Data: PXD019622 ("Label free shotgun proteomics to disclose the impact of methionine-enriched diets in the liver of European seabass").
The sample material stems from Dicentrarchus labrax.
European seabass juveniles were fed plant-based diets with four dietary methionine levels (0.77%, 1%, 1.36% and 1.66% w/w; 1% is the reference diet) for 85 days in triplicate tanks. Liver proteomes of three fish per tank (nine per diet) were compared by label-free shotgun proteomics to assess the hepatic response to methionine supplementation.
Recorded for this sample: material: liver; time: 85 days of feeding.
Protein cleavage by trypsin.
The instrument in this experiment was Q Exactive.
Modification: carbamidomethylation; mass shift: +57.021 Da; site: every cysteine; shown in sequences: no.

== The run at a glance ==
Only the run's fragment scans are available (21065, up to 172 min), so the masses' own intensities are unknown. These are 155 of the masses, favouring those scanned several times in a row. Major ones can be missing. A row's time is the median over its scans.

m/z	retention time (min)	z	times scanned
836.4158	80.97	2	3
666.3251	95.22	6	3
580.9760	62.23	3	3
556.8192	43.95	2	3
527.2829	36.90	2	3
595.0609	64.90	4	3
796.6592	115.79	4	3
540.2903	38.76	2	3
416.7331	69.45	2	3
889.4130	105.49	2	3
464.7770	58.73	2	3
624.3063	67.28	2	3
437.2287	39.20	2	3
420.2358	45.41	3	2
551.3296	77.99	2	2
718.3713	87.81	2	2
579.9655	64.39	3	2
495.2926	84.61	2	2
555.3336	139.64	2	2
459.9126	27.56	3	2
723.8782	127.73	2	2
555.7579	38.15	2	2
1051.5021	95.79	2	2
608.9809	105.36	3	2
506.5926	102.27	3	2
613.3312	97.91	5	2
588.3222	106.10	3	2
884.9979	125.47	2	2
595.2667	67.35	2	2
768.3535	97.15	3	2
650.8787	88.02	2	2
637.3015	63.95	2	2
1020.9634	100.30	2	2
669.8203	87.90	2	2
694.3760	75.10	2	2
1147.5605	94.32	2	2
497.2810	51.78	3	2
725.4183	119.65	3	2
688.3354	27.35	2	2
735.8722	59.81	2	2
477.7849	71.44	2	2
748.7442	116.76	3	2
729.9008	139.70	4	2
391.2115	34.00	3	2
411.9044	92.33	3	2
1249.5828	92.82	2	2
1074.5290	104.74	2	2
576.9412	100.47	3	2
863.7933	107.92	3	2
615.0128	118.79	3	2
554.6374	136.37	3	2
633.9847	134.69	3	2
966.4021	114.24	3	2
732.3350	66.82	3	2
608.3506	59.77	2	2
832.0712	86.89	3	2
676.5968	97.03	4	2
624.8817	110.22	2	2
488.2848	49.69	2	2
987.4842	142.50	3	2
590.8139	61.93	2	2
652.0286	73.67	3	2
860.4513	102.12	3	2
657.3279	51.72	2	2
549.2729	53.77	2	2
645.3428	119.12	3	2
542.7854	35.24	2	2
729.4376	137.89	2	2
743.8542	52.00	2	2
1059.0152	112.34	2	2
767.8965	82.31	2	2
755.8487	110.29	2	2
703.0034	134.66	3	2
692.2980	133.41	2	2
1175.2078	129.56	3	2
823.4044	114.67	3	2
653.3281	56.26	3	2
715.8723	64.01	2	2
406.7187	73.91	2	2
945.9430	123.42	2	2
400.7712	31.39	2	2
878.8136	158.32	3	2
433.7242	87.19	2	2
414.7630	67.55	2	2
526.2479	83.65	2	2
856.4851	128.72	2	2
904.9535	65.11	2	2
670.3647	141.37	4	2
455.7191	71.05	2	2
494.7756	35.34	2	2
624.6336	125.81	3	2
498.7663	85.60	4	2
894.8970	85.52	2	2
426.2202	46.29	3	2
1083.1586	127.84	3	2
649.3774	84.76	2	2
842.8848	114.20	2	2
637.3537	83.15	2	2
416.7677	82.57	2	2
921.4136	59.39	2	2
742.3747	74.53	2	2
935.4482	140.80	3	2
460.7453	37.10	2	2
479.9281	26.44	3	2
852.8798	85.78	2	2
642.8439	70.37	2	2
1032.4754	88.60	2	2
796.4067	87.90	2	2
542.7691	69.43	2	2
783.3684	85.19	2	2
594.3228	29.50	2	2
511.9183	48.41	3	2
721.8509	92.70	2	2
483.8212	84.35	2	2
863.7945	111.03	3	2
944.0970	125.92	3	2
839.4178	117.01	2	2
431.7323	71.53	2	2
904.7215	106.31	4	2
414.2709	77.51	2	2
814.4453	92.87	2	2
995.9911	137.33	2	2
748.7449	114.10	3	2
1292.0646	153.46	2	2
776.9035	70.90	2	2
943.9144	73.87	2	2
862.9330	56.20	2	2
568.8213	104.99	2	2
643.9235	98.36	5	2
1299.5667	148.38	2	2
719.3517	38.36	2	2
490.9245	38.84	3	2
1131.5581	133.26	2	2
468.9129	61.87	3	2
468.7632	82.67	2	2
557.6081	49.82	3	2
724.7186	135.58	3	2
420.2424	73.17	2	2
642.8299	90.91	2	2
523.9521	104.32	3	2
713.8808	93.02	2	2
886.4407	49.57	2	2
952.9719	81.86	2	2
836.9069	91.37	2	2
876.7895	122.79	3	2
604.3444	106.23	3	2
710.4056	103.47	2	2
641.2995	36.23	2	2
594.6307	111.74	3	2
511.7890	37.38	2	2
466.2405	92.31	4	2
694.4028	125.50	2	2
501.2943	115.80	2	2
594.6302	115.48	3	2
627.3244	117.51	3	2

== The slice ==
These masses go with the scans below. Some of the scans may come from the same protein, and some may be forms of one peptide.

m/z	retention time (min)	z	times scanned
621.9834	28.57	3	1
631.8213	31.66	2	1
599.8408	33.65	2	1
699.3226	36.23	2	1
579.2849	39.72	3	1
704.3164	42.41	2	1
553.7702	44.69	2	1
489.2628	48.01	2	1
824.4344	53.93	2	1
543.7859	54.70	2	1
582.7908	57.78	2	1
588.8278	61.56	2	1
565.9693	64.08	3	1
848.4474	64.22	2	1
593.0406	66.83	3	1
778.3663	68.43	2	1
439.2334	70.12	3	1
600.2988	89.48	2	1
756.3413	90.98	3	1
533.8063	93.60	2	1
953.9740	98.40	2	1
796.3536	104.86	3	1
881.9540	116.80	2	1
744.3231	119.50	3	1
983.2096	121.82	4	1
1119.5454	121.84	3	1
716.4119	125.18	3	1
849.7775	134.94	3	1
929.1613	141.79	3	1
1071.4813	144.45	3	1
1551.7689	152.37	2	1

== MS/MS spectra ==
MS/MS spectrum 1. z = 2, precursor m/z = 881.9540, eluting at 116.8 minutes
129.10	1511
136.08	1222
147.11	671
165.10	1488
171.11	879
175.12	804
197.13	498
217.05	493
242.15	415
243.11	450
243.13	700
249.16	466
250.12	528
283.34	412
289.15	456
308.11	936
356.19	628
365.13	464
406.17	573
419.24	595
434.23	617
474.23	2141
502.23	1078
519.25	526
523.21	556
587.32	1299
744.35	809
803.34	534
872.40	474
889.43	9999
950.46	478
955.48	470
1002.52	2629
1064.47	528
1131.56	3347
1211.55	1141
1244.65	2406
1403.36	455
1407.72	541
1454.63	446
Identified fragments: y1+ at 175.12 | y3+ at 419.24 | y7+ at 889.43 | y8+ at 1002.52 | y9+ at 1131.56 | y10+ at 1244.65 | y11+ at 1407.72 | b2+ at 171.11 | b3+ at 242.15 | b4+ at 356.19 | b5+ at 519.25 | y7-NH3+ at 872.40 | b5-NH3+ at 502.23 | b7-NH3+ at 744.35 | int. PV at 197.13 | int. GAN at 243.11 | int. LQ[Deamidated] at 243.13 | int. GANY at 406.17 | imm(Y) at 136.08
Peptide call: LGANYLQ[Deamidated]IPVNCPFR, firm
From: Catalase (cat, A0A8C4IF59)

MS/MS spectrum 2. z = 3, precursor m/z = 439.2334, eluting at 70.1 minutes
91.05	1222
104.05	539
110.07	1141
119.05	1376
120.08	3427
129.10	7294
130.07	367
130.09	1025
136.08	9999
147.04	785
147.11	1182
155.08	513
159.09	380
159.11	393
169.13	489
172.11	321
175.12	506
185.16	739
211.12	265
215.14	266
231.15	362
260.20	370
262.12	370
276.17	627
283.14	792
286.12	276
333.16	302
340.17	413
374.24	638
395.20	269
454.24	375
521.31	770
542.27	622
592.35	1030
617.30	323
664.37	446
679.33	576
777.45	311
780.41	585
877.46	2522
Identified fragments: y1+ at 147.11 | y2+ at 260.20 | y3+ at 374.24 | y4+ at 521.31 | y5+ at 592.35 | y7+ at 780.41 | y8+ at 877.46 | y1-H2O+ at 129.10 | y1-NH3+ at 130.09 | a2+ at 283.14 | int. PG at 155.08 | int. FN at 262.12 | int. FK at 276.17 | int. PGM at 286.12 | int. AFN at 333.16 | imm(M) at 104.05 | imm(F) at 120.08 | imm(Y) at 136.08
Peptide call: YFKPGMAFNLK, firm
From: Complement component c3-1 (C3, F8R8R0)

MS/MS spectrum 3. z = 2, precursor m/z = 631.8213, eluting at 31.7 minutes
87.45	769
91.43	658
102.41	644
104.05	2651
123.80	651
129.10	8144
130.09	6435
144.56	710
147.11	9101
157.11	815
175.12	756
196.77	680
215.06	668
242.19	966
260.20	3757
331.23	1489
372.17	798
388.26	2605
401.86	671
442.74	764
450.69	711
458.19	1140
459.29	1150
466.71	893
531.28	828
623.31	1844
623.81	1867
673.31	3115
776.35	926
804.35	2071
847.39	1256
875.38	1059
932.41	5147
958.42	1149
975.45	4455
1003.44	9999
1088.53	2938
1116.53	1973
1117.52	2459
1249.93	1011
Identified fragments: y1+ at 147.11 | y2+ at 260.20 | y3+ at 331.23 | y4+ at 388.26 | y5+ at 459.29 | b5+ at 673.31 | b6+ at 804.35 | b7+ at 875.38 | b8+ at 932.41 | b8++ at 466.71 | b9+ at 1003.44 | b10+ at 1116.53 | y1-H2O+ at 129.10 | y1-NH3+ at 130.09 | y2-H2O+ at 242.19 | y10-H2O+ at 1088.53 | b8-NH3++ at 458.19 | a6+ at 776.35 | a7+ at 847.39 | a9+ at 975.45 | p-NH3++ at 623.31 | imm(M) at 104.05 | p-NH3++ isotope at 623.81 | b10+ isotope at 1117.52
Peptide call: RLCENMAGALK, firm
From: Catalase (cat, A0A8C4IF59)

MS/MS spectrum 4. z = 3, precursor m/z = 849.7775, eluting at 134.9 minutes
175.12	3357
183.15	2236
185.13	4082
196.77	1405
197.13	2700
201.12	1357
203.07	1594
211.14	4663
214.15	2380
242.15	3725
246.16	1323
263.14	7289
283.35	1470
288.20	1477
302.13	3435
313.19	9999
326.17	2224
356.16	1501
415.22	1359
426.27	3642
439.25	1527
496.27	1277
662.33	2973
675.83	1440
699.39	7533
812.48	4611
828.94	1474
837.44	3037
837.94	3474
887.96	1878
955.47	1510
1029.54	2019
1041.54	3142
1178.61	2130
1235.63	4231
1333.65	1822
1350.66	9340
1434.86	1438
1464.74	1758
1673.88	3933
Identified fragments: y1+ at 175.12 | y2+ at 288.20 | y5+ at 699.39 | y6+ at 812.48 | y8+ at 1041.54 | y9+ at 1178.61 | y10+ at 1235.63 | y11+ at 1350.66 | y11++ at 675.83 | y14+ at 1673.88 | y14++ at 837.44 | y15++ at 887.96 | b2+ at 185.13 | b3+ at 313.19 | b4+ at 426.27 | int. PL-CO at 183.15 | int. PL at 211.14 | int. LQ-CO at 214.15 | int. LQ at 242.15 | int. DLP at 326.17 | int. PLID at 439.25 | y14++ isotope at 837.94
Peptide call: ALQLMSETPLIDGHNDLPWQLR, good
From: Dipeptidase (dpep1, A0A8C4I3W5)

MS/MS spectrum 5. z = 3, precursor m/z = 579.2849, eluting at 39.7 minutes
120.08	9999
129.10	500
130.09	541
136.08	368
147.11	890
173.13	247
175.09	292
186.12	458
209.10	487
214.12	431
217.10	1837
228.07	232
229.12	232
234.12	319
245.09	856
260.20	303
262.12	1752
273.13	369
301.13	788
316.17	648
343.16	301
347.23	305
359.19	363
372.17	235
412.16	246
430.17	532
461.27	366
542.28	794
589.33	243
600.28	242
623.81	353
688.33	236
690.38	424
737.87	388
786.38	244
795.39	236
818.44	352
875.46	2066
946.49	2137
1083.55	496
Identified fragments: y1+ at 147.11 | y2+ at 260.20 | y3+ at 347.23 | y4+ at 461.27 | y5+ at 589.33 | y6+ at 690.38 | y8+ at 818.44 | y9+ at 875.46 | y10+ at 946.49 | y11+ at 1083.55 | y11++ at 542.28 | y12++ at 623.81 | y13++ at 688.33 | y14++ at 737.87 | b2+ at 262.12 | y1-H2O+ at 129.10 | y1-NH3+ at 130.09 | b2-NH3+ at 245.09 | a2+ at 234.12 | int. NV-CO at 186.12 | int. HA at 209.10 | int. NV at 214.12 | int. VE at 229.12 | int. YH-CO at 273.13 | int. YH at 301.13 | int. NVE at 343.16 | int. YHA at 372.17 | int. EYH-H2O at 412.16 | int. EYH at 430.17 | imm(F) at 120.08 | imm(Y) at 136.08
Peptide call: FNVEYHAGGATQNSIK, firm
From: Adenosine kinase (A0A8C4DC40)

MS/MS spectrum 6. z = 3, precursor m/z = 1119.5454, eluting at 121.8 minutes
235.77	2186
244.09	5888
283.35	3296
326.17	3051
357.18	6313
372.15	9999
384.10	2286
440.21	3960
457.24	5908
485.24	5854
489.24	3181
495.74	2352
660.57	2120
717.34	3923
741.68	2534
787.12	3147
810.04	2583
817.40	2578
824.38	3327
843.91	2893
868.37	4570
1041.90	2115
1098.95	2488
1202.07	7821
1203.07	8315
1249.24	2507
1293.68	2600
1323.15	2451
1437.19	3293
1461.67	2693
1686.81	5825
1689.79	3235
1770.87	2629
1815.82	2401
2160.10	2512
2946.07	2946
Identified fragments: y8+ at 868.37 | y15+ at 1686.81 | y15++ at 843.91 | y16+ at 1815.82 | y21++ at 1202.07 | y23++ at 1323.15 | b4+ at 372.15 | b5+ at 485.24 | b8-NH3+ at 824.38 | a5+ at 457.24 | int. PVE at 326.17 | int. QDI at 357.18 | int. PVEY at 489.24 | int. PVEYVE at 717.34
Peptide call: GAQDILNELPVEYVEPHELKDVSETGDMTK, tentative
From: Alpha-aminoadipic semialdehyde synthase, mitochondrial (aass, A0A8C4FA07), if the peptide is right

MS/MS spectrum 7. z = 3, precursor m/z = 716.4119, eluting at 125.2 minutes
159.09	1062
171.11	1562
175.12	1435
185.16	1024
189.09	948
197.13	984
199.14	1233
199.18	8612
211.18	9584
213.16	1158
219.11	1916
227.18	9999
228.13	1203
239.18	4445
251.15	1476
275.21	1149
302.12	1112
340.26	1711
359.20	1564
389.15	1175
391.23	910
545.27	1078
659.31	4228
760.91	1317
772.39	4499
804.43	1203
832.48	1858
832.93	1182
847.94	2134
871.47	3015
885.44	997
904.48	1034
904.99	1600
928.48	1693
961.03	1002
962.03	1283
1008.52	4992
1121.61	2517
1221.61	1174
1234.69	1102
Identified fragments: y1+ at 175.12 | y5+ at 545.27 | y7+ at 659.31 | y8+ at 772.39 | y9+ at 871.47 | y10+ at 1008.52 | y11+ at 1121.61 | y12+ at 1234.69 | y15++ at 760.91 | y16++ at 804.43 | y17++ at 847.94 | y18++ at 904.48 | y19++ at 961.03 | b2+ at 227.18 | b3+ at 340.26 | a2+ at 199.18 | int. IG at 171.11 | int. VI-CO at 185.16 | int. ST at 189.09 | int. VI at 213.16 | int. IGG at 228.13 | int. LH at 251.15 | y18++ isotope at 904.99
Peptide call: ILLLSSTGQLLHVIGGPESGR, firm
From: NHL repeat-containing protein 2 (A0A8C4DE57)

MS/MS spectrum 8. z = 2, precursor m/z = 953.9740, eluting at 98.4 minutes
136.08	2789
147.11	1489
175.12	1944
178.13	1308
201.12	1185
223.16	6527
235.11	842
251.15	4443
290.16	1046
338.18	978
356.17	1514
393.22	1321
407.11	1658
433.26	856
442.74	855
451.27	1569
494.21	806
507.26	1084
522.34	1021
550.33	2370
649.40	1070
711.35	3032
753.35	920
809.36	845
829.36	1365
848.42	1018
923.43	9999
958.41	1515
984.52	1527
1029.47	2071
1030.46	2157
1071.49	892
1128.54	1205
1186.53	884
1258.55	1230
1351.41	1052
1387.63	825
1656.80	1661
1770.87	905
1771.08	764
Identified fragments: y1+ at 147.11 | y5+ at 507.26 | y7+ at 711.35 | y9+ at 923.43 | y12+ at 1258.55 | y16+ at 1656.80 | b2+ at 251.15 | b3+ at 338.18 | b4+ at 451.27 | b5+ at 550.33 | b6+ at 649.40 | b9+ at 984.52 | y2-NH3+ at 201.12 | y8-NH3+ at 809.36 | b4-H2O+ at 433.26 | a2+ at 223.16 | a5+ at 522.34 | int. FS at 235.11 | imm(Y) at 136.08
Peptide call: HISLVVYGDPN[Deamidated]GFSAMAK, firm
From: Alpha-aminoadipic semialdehyde synthase, mitochondrial (aass, A0A8C4FA07)

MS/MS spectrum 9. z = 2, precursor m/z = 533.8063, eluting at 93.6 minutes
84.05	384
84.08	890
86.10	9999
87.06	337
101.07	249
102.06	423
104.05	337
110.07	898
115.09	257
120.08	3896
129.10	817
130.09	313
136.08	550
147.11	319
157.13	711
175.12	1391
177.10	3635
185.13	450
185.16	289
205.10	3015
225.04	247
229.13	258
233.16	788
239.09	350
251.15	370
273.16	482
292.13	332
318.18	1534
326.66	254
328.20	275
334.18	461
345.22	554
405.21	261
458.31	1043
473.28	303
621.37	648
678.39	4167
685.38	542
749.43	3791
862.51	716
Identified fragments: y1+ at 175.12 | y3+ at 345.22 | y4+ at 458.31 | y5+ at 621.37 | y6+ at 678.39 | y7+ at 749.43 | y8+ at 862.51 | b2+ at 205.10 | b3+ at 318.18 | y2-NH3+ at 229.13 | y3-NH3+ at 328.20 | a2+ at 177.10 | int. LA-CO at 157.13 | int. LA at 185.13 | int. AGY at 292.13 | int. GYI at 334.18 | int. LAGY at 405.21 | imm(L/I) at 86.10 | imm(F) at 120.08 | imm(Y) at 136.08
Peptide call: GFLAGYIVAR, firm
From: Uncharacterized protein (LOC127375666, A0A8C4DXN2)

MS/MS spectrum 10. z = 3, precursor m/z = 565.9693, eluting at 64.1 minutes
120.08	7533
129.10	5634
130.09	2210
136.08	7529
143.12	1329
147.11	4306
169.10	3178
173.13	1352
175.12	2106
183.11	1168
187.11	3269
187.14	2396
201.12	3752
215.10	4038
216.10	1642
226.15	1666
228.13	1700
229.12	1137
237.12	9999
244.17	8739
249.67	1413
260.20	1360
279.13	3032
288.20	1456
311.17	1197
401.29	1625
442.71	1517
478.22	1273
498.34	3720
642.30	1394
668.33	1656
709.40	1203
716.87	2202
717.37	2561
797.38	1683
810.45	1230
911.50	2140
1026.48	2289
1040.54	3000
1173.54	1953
Identified fragments: y1+ at 147.11 | y2+ at 244.17 | y6+ at 709.40 | y7+ at 810.45 | y8+ at 911.50 | y9+ at 1040.54 | b2+ at 215.10 | y1-H2O+ at 129.10 | y1-NH3+ at 130.09 | y2-H2O+ at 226.15 | a2+ at 187.11
Peptide call: VDLNTLETTHTNIPK, firm
From: Dipeptidase (dpep1, A0A8C4I3W5)

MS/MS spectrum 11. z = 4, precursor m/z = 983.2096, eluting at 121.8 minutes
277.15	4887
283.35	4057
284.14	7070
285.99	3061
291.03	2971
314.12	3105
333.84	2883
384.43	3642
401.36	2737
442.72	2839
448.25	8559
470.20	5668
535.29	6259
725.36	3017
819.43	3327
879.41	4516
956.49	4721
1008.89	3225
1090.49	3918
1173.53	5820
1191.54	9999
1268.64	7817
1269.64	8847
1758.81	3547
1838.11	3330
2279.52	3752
Identified fragments: y4+ at 448.25 | y5+ at 535.29 | y8+ at 819.43 | y9+ at 956.49 | y12+ at 1268.64 | y17++ at 879.41 | b2+ at 277.15 | b9+ at 1090.49 | b10+ at 1191.54 | b10-H2O+ at 1173.53 | int. PW at 284.14 | int. PWAD at 470.20 | y12+ isotope at 1269.64
Peptide call: YLTLTHSCNTPWADNWLVDTGSEPSQHNGLSPFGK, good
From: Dipeptidase (dpep1, A0A8C4I3W5)

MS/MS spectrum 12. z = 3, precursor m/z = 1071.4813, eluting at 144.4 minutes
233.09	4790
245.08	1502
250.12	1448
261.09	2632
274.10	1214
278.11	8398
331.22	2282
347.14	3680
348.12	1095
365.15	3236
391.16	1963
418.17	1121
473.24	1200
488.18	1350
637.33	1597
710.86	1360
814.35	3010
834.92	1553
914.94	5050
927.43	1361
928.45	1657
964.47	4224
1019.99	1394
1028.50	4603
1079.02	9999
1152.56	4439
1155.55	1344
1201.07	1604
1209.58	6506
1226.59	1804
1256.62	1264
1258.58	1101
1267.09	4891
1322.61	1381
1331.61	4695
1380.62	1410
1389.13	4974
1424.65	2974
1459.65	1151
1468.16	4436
Identified fragments: y2+ at 331.22 | y7++ at 473.24 | y10++ at 637.33 | y11++ at 710.86 | y13++ at 834.92 | y14++ at 914.94 | y15++ at 964.47 | y16++ at 1028.50 | y17++ at 1079.02 | y18++ at 1152.56 | y19++ at 1209.58 | y20++ at 1267.09 | y21++ at 1331.61 | y22++ at 1389.13 | y23++ at 1424.65 | y24++ at 1468.16 | b2+ at 278.11 | b3+ at 365.15 | y7-NH3+ at 928.45 | y10-NH3+ at 1256.62 | y16-NH3++ at 1019.99 | y19-NH3++ at 1201.07 | y20-NH3++ at 1258.58 | y21-H2O++ at 1322.61 | y22-NH3++ at 1380.62 | y24-NH3++ at 1459.65 | b2-NH3+ at 261.09 | b3-H2O+ at 347.14 | b3-NH3+ at 348.12 | b4-H2O+ at 418.17 | a2+ at 250.12 | int. DE at 245.08 | int. SAD at 274.10
Peptide call: YNSADEDNFTQVCTFFTQVLNEEERR, firm
From: Catalase (cat, A0A8C4IF59)
Likely co-fragmented peptide: IFCTAGPVSSATFLESCGVADLITTCYGGR, charge 3, m/z 1070.84; its peaks: y7+ at 814.35 | y8+ at 927.43 | y10+ at 1155.55 | y11+ at 1226.59

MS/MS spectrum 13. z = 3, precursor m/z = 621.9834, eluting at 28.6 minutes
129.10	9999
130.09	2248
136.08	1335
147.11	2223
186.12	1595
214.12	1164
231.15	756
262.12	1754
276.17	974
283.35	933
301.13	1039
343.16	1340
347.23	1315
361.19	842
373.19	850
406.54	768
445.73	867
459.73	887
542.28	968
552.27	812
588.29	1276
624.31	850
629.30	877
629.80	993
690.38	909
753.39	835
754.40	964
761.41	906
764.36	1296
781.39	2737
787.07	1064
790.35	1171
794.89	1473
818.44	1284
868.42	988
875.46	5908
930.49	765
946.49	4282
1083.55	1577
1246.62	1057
Against scan 5, this peptide measures about 128.10 Da heavier. Recurring here: scan 5's y1+, y3+, y6+, y8+, y9+, y10+, y11+ and y11++.
Identified fragments: y1+ at 147.11 | y3+ at 347.23 | y6+ at 690.38 | y7+ at 761.41 | y8+ at 818.44 | y9+ at 875.46 | y10+ at 946.49 | y11+ at 1083.55 | y11++ at 542.28 | y12+ at 1246.62 | y15++ at 794.89 | y16++ at 868.42 | b2+ at 276.17 | b6+ at 781.39 | b7++ at 459.73 | b10++ at 552.27 | y1-H2O+ at 129.10 | y1-NH3+ at 130.09 | b3-NH3+ at 373.19 | b6-NH3+ at 764.36 | b12-H2O++ at 629.30 | b12-NH3++ at 629.80 | a6+ at 753.39 | int. NV-CO at 186.12 | int. NV at 214.12 | int. FN at 262.12 | int. YH at 301.13 | int. NVE at 343.16 | int. FNV at 361.19 | imm(Y) at 136.08
Peptide call: KFNVEYHAGGATQNSIK, firm
From: Adenosine kinase (A0A8C4DC40)

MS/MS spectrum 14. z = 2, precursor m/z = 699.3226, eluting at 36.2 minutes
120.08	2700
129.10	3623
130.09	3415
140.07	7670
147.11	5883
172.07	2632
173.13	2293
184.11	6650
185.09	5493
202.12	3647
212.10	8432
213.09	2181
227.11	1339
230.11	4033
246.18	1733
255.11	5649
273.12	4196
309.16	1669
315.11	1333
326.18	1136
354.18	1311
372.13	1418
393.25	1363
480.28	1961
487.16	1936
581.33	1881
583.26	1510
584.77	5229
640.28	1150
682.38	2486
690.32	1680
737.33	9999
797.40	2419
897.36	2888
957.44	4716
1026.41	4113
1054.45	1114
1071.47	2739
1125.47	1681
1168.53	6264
Identified fragments: y1+ at 147.11 | y2+ at 246.18 | y3+ at 393.25 | y4+ at 480.28 | y5+ at 581.33 | y6+ at 682.38 | y7+ at 797.40 | y8+ at 957.44 | y9+ at 1071.47 | y10+ at 1168.53 | y10++ at 584.77 | b2+ at 230.11 | y1-H2O+ at 129.10 | y1-NH3+ at 130.09 | y9-NH3+ at 1054.45 | b2-H2O+ at 212.10 | b2-NH3+ at 213.09 | b3-H2O+ at 309.16 | a2+ at 202.12 | p-H2O++ at 690.32 | int. PNC at 372.13 | int. PNCD at 487.16 | imm(F) at 120.08
Peptide call: QTPNCDTTSFVK, firm
From: Complement component c3-1 (C3, F8R8R0)

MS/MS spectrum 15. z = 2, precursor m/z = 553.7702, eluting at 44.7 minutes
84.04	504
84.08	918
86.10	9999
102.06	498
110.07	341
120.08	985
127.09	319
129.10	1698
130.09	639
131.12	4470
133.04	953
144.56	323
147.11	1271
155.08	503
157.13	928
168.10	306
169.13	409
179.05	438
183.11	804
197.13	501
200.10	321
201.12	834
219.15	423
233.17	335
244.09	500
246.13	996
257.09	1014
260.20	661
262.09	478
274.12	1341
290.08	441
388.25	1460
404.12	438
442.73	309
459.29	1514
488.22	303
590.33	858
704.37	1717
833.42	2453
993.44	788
Relative to scan 3, this peptide measures about 156.10 Da lighter. Shared peaks include that scan's y1+, y2+, y4+ and y5+.
Identified fragments: y1+ at 147.11 | y2+ at 260.20 | y4+ at 388.25 | y5+ at 459.29 | y6+ at 590.33 | y7+ at 704.37 | y8+ at 833.42 | y9+ at 993.44 | b2+ at 274.12 | y1-H2O+ at 129.10 | y1-NH3+ at 130.09 | y9-H2O++ at 488.22 | a2+ at 246.13 | int. AGA at 200.10 | int. EN at 244.09 | int. CE-CO at 262.09 | int. CE at 290.08 | int. CEN at 404.12 | imm(E-H2O) at 84.04 | imm(K-NH3) at 84.08 | imm(L/I) at 86.10 | imm(E) at 102.06 | imm(C(cam)) at 133.04
Peptide call: LCENMAGALK, firm
From: Catalase (cat, A0A8C4IF59)

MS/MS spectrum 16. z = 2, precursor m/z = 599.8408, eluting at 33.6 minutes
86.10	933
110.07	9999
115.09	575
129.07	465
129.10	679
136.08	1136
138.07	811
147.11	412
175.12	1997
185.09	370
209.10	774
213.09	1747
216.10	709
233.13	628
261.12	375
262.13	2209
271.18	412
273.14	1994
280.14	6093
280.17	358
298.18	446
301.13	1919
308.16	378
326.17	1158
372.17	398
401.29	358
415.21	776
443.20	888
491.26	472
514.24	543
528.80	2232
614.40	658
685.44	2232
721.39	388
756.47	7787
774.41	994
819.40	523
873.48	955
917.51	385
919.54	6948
Identified fragments: y1+ at 175.12 | y3+ at 401.29 | y5+ at 614.40 | y6+ at 685.44 | y7+ at 756.47 | y8+ at 919.54 | y9++ at 528.80 | b3+ at 280.14 | b4+ at 443.20 | b5+ at 514.24 | y2-NH3+ at 271.18 | b3-H2O+ at 262.13 | a2+ at 115.09 | a4+ at 415.21 | int. AH at 209.10 | int. HY-CO at 273.14 | int. HY at 301.13 | int. AHY at 372.17 | imm(L/I) at 86.10 | imm(H) at 110.07 | imm(Y) at 136.08
Peptide call: AAHYAANVIIR, firm
From: Adenosine kinase (A0A8C4DC40)

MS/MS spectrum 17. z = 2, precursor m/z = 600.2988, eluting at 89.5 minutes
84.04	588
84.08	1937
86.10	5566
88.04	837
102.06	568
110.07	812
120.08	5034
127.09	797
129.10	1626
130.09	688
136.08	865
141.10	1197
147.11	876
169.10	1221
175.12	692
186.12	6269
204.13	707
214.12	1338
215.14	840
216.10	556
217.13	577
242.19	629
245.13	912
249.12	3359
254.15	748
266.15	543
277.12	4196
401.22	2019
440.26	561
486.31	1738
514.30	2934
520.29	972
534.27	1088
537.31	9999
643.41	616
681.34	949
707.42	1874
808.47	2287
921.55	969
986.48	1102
Identified fragments: y1+ at 147.11 | y2+ at 204.13 | y5+ at 534.27 | y6+ at 681.34 | y9+ at 986.48 | b2+ at 214.12 | y1-H2O+ at 129.10 | y1-NH3+ at 130.09 | a2+ at 186.12 | imm(K-NH3) at 84.08 | imm(L/I) at 86.10 | imm(F) at 120.08
Peptide call: NVGTFFGCIGK, fair
From: Adenosine kinase (A0A8C4DC40), if the peptide is right

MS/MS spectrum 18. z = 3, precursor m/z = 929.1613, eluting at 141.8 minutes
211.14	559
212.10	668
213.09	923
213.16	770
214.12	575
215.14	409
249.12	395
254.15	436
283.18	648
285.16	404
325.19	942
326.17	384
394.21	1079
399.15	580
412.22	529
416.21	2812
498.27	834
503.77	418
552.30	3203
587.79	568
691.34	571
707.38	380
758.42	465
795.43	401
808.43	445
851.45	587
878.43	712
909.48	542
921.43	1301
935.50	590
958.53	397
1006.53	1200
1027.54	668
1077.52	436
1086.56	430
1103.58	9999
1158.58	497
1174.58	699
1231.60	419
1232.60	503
Identified fragments: y6+ at 707.38 | y7+ at 808.43 | y8+ at 909.48 | y9+ at 1006.53 | y9++ at 503.77 | y10+ at 1103.58 | y10++ at 552.30 | b3+ at 214.12 | b4+ at 285.16 | b7+ at 498.27 | b12+ at 1027.54 | b13+ at 1158.58 | y10-NH3+ at 1086.56 | b10-H2O+ at 795.43 | int. PL at 211.14 | int. IV at 213.16 | int. TI at 215.14 | int. PLN at 325.19 | int. PLNS at 412.22
Peptide call: AAAAGGVTTIVDMPLNSIPPTTTLGNFR, good
From: allantoinase (zgc:103559, A0A8P4GI96)

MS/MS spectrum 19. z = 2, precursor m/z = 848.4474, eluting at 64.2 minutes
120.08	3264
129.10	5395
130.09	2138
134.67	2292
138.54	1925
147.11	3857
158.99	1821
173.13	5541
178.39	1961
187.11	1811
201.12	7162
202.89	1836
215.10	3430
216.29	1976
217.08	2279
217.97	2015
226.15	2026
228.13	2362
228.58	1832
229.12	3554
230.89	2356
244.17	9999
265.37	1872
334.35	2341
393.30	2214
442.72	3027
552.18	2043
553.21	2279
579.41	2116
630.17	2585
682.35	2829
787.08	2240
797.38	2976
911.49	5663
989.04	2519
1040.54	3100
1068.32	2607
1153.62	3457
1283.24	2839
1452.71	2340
The same neutral mass as scan 10, at another charge and at about the same time. Recurring here: that scan's b2+, y1+, y2+, y8+ and y9+.
Identified fragments: y1+ at 147.11 | y2+ at 244.17 | y8+ at 911.49 | y9+ at 1040.54 | y10+ at 1153.62 | b2+ at 215.10 | y1-H2O+ at 129.10 | y1-NH3+ at 130.09 | y2-H2O+ at 226.15 | a2+ at 187.11
Peptide call: VDLNTLETTHTNIPK, good
From: Dipeptidase (dpep1, A0A8C4I3W5)

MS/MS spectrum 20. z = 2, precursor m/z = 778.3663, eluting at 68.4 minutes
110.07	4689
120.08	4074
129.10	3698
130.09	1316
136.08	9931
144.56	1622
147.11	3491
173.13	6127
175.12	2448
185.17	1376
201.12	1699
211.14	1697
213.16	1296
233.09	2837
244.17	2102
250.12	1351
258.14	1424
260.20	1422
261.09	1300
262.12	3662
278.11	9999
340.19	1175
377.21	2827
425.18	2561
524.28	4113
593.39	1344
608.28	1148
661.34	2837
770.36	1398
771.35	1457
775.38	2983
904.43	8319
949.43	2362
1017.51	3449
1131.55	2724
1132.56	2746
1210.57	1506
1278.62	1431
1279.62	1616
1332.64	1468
Identified fragments: y1+ at 175.12 | y3+ at 377.21 | y4+ at 524.28 | y5+ at 661.34 | y6+ at 775.38 | y7+ at 904.43 | y8+ at 1017.51 | y9+ at 1131.55 | y10+ at 1278.62 | b2+ at 278.11 | b3+ at 425.18 | b2-NH3+ at 261.09 | a2+ at 250.12 | int. NF at 262.12 | imm(H) at 110.07 | imm(F) at 120.08 | imm(Y) at 136.08 | y9+ isotope at 1132.56 | y10+ isotope at 1279.62
Peptide call: YNFNIENHFTTR, firm
From: Complement component c3-1 (C3, F8R8R0)

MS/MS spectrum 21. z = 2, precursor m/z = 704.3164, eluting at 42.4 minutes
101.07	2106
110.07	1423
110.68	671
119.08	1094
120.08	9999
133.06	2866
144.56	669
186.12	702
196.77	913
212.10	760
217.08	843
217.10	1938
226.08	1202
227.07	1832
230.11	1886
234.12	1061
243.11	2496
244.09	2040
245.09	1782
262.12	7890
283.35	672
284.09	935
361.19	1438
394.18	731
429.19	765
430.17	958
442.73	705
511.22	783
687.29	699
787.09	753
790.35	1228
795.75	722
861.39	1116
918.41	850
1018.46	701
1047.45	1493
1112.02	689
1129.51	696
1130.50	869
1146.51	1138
Identified fragments: y1+ at 133.06 | y10+ at 1047.45 | y11+ at 1146.51 | b2+ at 262.12 | b3+ at 361.19 | b6+ at 790.35 | b7+ at 861.39 | b8+ at 918.41 | y2-H2O+ at 243.11 | y2-NH3+ at 244.09 | b2-NH3+ at 245.09 | b11-H2O+ at 1129.51 | b11-NH3+ at 1130.50 | a2+ at 234.12 | int. TQ-H2O at 212.10 | int. TQ at 230.11 | int. YHAG at 429.19 | int. EYH at 430.17 | imm(Q) at 101.07 | imm(H) at 110.07 | imm(F) at 120.08
Peptide call: FNVEYHAGGATQN, firm
From: Adenosine kinase (A0A8C4DC40)

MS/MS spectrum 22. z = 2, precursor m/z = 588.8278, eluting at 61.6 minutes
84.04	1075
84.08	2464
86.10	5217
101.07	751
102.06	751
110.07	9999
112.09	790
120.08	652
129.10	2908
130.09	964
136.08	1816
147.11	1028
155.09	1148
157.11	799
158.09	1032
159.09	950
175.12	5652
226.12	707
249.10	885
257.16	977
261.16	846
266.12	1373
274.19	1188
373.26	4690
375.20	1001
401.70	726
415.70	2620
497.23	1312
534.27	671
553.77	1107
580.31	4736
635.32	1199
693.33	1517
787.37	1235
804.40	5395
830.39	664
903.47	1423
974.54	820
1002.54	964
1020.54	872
Identified fragments: y1+ at 175.12 | y2+ at 274.19 | y3+ at 373.26 | y9+ at 1020.54 | b7+ at 804.40 | b8+ at 903.47 | b9+ at 1002.54 | y1-H2O+ at 157.11 | y1-NH3+ at 158.09 | y2-NH3+ at 257.16 | b7-NH3+ at 787.37 | a9+ at 974.54 | p-NH3++ at 580.31 | imm(Q-NH3) at 84.04 | imm(L/I) at 86.10 | imm(Q) at 101.07 | imm(R-NH3) at 112.09 | imm(F) at 120.08
Peptide call: RGFQLSDVVR, good
From: allantoinase (zgc:103559, A0A8P4GI96)

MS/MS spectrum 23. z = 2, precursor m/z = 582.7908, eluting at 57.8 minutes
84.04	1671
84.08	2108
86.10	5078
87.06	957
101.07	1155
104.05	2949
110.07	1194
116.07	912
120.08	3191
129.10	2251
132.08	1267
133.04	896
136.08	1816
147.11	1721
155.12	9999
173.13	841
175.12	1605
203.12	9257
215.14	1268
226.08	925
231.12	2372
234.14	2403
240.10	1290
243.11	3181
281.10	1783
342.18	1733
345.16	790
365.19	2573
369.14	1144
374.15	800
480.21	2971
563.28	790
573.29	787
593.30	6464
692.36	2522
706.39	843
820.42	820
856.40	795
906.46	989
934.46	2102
Identified fragments: y1+ at 147.11 | y2+ at 234.14 | y3+ at 365.19 | y4+ at 480.21 | y5+ at 593.30 | y6+ at 692.36 | y7+ at 820.42 | y8+ at 934.46 | b2+ at 231.12 | b3+ at 345.16 | y1-H2O+ at 129.10 | a2+ at 203.12 | int. NQ at 243.11 | int. NQV at 342.18 | int. MNQ at 374.15 | imm(Q-NH3) at 84.04 | imm(K-NH3) at 84.08 | imm(L/I) at 86.10 | imm(N) at 87.06 | imm(Q) at 101.07 | imm(M) at 104.05
Peptide call: VMNQVLDMSK, firm
From: Dipeptidase (dpep1, A0A8C4I3W5)

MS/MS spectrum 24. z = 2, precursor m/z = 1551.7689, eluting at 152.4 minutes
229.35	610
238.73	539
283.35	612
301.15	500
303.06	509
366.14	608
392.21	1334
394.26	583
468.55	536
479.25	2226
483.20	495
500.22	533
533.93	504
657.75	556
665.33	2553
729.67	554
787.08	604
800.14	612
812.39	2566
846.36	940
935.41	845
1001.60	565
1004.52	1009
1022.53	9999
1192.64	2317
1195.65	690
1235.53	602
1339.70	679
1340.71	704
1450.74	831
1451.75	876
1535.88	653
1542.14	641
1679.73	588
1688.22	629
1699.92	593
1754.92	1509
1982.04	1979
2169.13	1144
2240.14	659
Identified fragments: y4+ at 392.21 | y5+ at 479.25 | y6+ at 665.33 | y7+ at 812.39 | y9+ at 1022.53 | y11+ at 1192.64 | y12+ at 1339.70 | y16+ at 1754.92 | y19+ at 1982.04 | b9+ at 935.41 | b12+ at 1235.53 | y9-H2O+ at 1004.52 | y13-NH3+ at 1450.74 | b8-H2O+ at 846.36 | int. TQA at 301.15 | y12+ isotope at 1340.71 | y13-NH3+ isotope at 1451.75
Peptide call: LDSGDFTQAWGGISSLQFGLPLFWSSASK, good
From: allantoinase (zgc:103559, A0A8P4GI96)

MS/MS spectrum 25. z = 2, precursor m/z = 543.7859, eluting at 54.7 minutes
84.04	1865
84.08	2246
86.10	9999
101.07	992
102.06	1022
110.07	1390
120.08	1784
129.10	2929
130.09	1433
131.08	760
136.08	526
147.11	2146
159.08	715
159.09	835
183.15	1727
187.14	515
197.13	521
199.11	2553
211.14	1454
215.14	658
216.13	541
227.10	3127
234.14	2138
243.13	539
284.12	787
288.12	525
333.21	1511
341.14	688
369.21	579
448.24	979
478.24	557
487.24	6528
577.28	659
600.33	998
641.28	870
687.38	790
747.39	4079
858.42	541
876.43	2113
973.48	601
Identified fragments: y1+ at 147.11 | y2+ at 234.14 | y3+ at 333.21 | y4+ at 448.24 | y5+ at 577.28 | y7+ at 747.39 | y8+ at 876.43 | y9+ at 973.48 | y9++ at 487.24 | b2+ at 211.14 | y1-H2O+ at 129.10 | y1-NH3+ at 130.09 | y2-H2O+ at 216.13 | y8-H2O+ at 858.42 | y9-H2O++ at 478.24 | a2+ at 183.15 | int. PE-CO at 199.11 | int. LE-CO at 215.14 | int. PE at 227.10 | int. LE at 243.13 | int. PEG at 284.12 | int. PEGLED at 641.28 | imm(E-H2O) at 84.04 | imm(K-NH3) at 84.08 | imm(L/I) at 86.10 | imm(E) at 102.06
Peptide call: LPEGLEDVSK, firm
From: Dipeptidase (dpep1, A0A8C4I3W5)

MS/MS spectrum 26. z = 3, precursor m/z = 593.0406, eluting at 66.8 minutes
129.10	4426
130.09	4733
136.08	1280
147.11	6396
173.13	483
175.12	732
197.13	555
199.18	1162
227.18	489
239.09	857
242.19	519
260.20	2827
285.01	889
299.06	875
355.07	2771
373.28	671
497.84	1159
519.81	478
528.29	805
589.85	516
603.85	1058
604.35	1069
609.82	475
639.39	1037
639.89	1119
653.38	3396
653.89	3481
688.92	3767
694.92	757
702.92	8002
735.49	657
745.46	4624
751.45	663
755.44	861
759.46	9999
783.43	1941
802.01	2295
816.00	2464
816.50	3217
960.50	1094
Identified fragments: y1+ at 147.11 | y2+ at 260.20 | y3+ at 373.28 | y9++ at 497.84 | b7+ at 783.43 | b9++ at 519.81 | b11++ at 603.85 | b12++ at 653.38 | b13++ at 702.92 | b14++ at 759.46 | b15++ at 816.00 | y1-H2O+ at 129.10 | y1-NH3+ at 130.09 | y2-H2O+ at 242.19 | y15-H2O++ at 802.01 | a7+ at 755.44 | int. LI-CO at 199.18 | int. LI at 227.18 | b11++ isotope at 604.35 | b12++ isotope at 653.89 | b15++ isotope at 816.50
Peptide call: RVLVGEEVRPAVVLIK, good
From: allantoinase (zgc:103559, A0A8P4GI96)

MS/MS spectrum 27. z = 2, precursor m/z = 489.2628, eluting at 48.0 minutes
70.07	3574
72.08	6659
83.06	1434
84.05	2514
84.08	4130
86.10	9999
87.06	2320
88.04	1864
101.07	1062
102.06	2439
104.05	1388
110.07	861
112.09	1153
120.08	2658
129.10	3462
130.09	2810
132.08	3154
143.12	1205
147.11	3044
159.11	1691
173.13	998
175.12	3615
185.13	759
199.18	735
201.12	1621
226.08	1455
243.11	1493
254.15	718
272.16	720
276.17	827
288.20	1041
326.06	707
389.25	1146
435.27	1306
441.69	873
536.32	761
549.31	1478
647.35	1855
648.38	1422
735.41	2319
Identified fragments: y1+ at 175.12 | y2+ at 288.20 | y3+ at 435.27 | y4+ at 549.31 | y5+ at 648.38 | y6+ at 735.41 | b2+ at 243.11 | b2-NH3+ at 226.08 | a1+ at 87.06 | imm(V) at 72.08 | imm(Q-NH3) at 84.05 | imm(L/I) at 86.10 | imm(Q) at 101.07 | imm(R-NH3) at 112.09 | imm(F) at 120.08
Peptide call: NQSVNFLR, firm
From: Charged multivesicular body protein 1b (chmp1b, A0A8C4IEY3)

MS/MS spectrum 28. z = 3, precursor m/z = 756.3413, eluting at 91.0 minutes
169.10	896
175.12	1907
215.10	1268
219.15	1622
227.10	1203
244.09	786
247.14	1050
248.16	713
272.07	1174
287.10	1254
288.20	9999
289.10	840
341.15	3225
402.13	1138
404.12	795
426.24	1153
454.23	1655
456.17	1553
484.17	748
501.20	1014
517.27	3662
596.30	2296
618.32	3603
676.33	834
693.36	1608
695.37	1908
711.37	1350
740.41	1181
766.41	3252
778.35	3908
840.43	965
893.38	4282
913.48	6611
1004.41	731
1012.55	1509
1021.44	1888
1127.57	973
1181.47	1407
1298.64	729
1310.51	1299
Identified fragments: y1+ at 175.12 | y2+ at 288.20 | y5+ at 517.27 | y6+ at 618.32 | y7+ at 778.35 | y8+ at 893.38 | y9+ at 1021.44 | y10+ at 1181.47 | y11+ at 1310.51 | b7+ at 711.37 | y9-NH3+ at 1004.41 | b7-H2O+ at 693.36 | b8-H2O+ at 840.43 | int. FV-CO at 219.15 | int. PE at 227.10 | int. EN at 244.09 | int. FV at 247.14 | int. CQ at 289.10 | int. PEN at 341.15 | int. CQD at 404.12 | int. PENI at 454.23
Peptide call: VGTPENIFVECQDCTGGDIR, firm
From: Complement component c3-1 (C3, F8R8R0)

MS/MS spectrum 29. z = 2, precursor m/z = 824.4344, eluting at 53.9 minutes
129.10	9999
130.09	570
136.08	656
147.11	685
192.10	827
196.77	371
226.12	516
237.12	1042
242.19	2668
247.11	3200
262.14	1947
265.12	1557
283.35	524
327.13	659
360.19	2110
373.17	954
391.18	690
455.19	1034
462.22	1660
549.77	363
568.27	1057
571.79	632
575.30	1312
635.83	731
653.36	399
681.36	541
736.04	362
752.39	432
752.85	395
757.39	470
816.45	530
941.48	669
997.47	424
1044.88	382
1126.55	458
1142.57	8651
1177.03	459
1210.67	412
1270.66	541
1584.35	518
Identified fragments: y1+ at 147.11 | y2+ at 262.14 | y3+ at 391.18 | y4+ at 462.22 | y5+ at 575.30 | y7+ at 816.45 | y10+ at 1142.57 | y10++ at 571.79 | y11+ at 1270.66 | y11++ at 635.83 | b2+ at 265.12 | y1-H2O+ at 129.10 | y1-NH3+ at 130.09 | y3-H2O+ at 373.17 | b2-H2O+ at 247.11 | b3-H2O+ at 360.19 | a2+ at 237.12 | int. LK at 242.19 | int. PND at 327.13 | int. PNDQ at 455.19 | int. PNDQI at 568.27 | int. PNDQIL at 681.36 | imm(Y) at 136.08
Peptide call: YTLKPNDQILAEDK, firm
From: Adenosine kinase (A0A8C4DC40)

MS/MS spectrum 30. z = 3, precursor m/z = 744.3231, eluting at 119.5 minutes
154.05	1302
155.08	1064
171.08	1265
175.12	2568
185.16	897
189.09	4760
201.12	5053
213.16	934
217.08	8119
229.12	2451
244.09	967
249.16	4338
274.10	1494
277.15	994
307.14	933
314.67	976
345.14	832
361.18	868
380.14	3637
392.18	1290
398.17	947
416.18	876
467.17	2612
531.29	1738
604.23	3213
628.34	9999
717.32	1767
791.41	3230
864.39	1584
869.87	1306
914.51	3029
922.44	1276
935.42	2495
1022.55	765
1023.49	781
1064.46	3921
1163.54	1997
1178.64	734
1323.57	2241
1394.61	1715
Identified fragments: y2+ at 307.14 | y3+ at 467.17 | y4+ at 604.23 | y5+ at 717.32 | y6+ at 864.39 | y7+ at 935.42 | y8+ at 1064.46 | y9+ at 1163.54 | y10+ at 1323.57 | y11+ at 1394.61 | y15++ at 869.87 | b2+ at 217.08 | b3+ at 380.14 | a2+ at 189.09 | int. DGA at 244.09 | int. YI-CO at 249.16 | int. TDG at 274.10 | int. YI at 277.15 | int. TDGA at 345.14
Peptide call: SEYITDGAACVEAFLHCCK, firm
From: Complement component c3-1 (C3, F8R8R0)
Likely co-fragmented peptide: DLYANNVLSGGTTMYPGIADR, charge 3, m/z 743.36; its peaks: y1+ at 175.12 | b2+ at 229.12 | y3+ at 361.18 | b3+ at 392.18 | y5+ at 531.29 | y6+ at 628.34 | y7+ at 791.41 | y8+ at 922.44 | y9+ at 1023.49

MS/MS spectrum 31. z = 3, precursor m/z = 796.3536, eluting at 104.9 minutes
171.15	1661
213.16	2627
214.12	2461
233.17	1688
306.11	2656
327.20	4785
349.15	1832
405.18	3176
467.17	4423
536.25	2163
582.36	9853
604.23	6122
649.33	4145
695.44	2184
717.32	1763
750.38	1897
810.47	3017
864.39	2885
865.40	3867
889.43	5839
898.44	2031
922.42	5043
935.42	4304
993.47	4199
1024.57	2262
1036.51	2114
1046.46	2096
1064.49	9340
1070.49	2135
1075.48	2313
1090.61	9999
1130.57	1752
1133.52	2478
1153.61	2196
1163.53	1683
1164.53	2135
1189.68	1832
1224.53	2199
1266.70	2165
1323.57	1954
Relative to scan 30, this peptide measures about 156.09 Da heavier. The peaks in common include scan 30's y3+, y4+, y5+, y6+, y7+, y9+ and y10+. Moved by the same mass: that scan's b3+ to 536.25 (b4+ here).
Identified fragments: y3+ at 467.17 | y4+ at 604.23 | y5+ at 717.32 | y6+ at 864.39 | y7+ at 935.42 | y9+ at 1163.53 | y10+ at 1323.57 | b4+ at 536.25 | b5+ at 649.33 | b6+ at 750.38 | b7+ at 865.40 | b8+ at 922.42 | b9+ at 993.47 | b10+ at 1064.49 | b11+ at 1224.53 | y8-H2O+ at 1046.46 | a10+ at 1036.51 | y9+ isotope at 1164.53
Peptide call: RSEYITDGAACVEAFLHCCK, firm
From: Complement component c3-1 (C3, F8R8R0)

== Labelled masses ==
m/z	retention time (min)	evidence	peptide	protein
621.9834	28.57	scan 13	KFNVEYHAGGATQNSIK	Adenosine kinase (A0A8C4DC40)
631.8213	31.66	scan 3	RLCENMAGALK	cat
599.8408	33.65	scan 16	AAHYAANVIIR	Adenosine kinase (A0A8C4DC40)
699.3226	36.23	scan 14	QTPNCDTTSFVK	Complement component c3-1 (F8R8R0)
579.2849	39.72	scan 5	FNVEYHAGGATQNSIK	Adenosine kinase (A0A8C4DC40)
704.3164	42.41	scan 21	FNVEYHAGGATQN	Adenosine kinase (A0A8C4DC40)
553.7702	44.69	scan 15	LCENMAGALK	cat
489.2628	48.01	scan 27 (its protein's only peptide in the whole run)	NQSVNFLR	chmp1b (rests on one peptide)
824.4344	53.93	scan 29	YTLKPNDQILAEDK	Adenosine kinase (A0A8C4DC40)
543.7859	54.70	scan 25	LPEGLEDVSK	dpep1
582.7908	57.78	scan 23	VMNQVLDMSK	dpep1
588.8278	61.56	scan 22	RGFQLSDVVR	allantoinase (A0A8P4GI96)
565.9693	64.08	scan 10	VDLNTLETTHTNIPK	dpep1
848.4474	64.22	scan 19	VDLNTLETTHTNIPK	dpep1
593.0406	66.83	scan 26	RVLVGEEVRPAVVLIK	allantoinase (A0A8P4GI96)
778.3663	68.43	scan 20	YNFNIENHFTTR	Complement component c3-1 (F8R8R0)
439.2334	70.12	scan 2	YFKPGMAFNLK	Complement component c3-1 (F8R8R0)
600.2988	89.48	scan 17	NVGTFFGCIGK (uncertain)	Adenosine kinase (A0A8C4DC40), if the peptide is right
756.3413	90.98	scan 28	VGTPENIFVECQDCTGGDIR	Complement component c3-1 (F8R8R0)
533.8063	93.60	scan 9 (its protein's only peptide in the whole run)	GFLAGYIVAR	Uncharacterized protein (A0A8C4DXN2) (rests on one peptide)
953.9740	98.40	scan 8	HISLVVYGDPN[Deamidated]GFSAMAK	aass
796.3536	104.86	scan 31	RSEYITDGAACVEAFLHCCK	Complement component c3-1 (F8R8R0)
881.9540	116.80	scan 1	LGANYLQ[Deamidated]IPVNCPFR	cat
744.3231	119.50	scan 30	SEYITDGAACVEAFLHCCK	Complement component c3-1 (F8R8R0)
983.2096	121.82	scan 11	YLTLTHSCNTPWADNWLVDTGSEPSQHNGLSPFGK	dpep1
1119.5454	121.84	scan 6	GAQDILNELPVEYVEPHELKDVSETGDMTK (uncertain)	aass, if the peptide is right
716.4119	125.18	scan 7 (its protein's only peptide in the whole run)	ILLLSSTGQLLHVIGGPESGR	NHL repeat-containing protein 2 (A0A8C4DE57) (rests on one peptide)
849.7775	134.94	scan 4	ALQLMSETPLIDGHNDLPWQLR	dpep1
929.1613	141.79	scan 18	AAAAGGVTTIVDMPLNSIPPTTTLGNFR	allantoinase (A0A8P4GI96)
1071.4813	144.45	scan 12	YNSADEDNFTQVCTFFTQVLNEEERR	cat
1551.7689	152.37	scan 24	LDSGDFTQAWGGISSLQFGLPLFWSSASK	allantoinase (A0A8P4GI96)

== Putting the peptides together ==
- Scans 1, 3, 12 and 15: 4 peptides of Catalase (cat, A0A8C4IF59). These scans cover residues 366-380 and 432-468 of its 527 residues.
- Scans 2, 14, 20, 28, 30 and 31: 6 peptides of Complement component c3-1 (C3, F8R8R0). These scans cover residues 37-56, 367-377, 700-719, 771-782 and 1296-1307 of its 1653 residues.
- Scans 4, 10, 11, 19, 23 and 25: 5 peptides of Dipeptidase (dpep1, A0A8C4I3W5). These scans cover residues 31-52, 62-76, 169-203, 225-234 and 317-326 of its 420 residues.
- Scans 5, 13, 16, 21 and 29: 5 peptides of Adenosine kinase (A0A8C4DC40). These scans cover residues 68-81, 92-108 and 359-369 of its 382 residues. Scan 17 may belong here too.
- Scans 18, 22, 24 and 26: 4 peptides of allantoinase (zgc:103559, A0A8P4GI96). These scans cover residues 14-29, 86-113 and 325-363 of its 452 residues.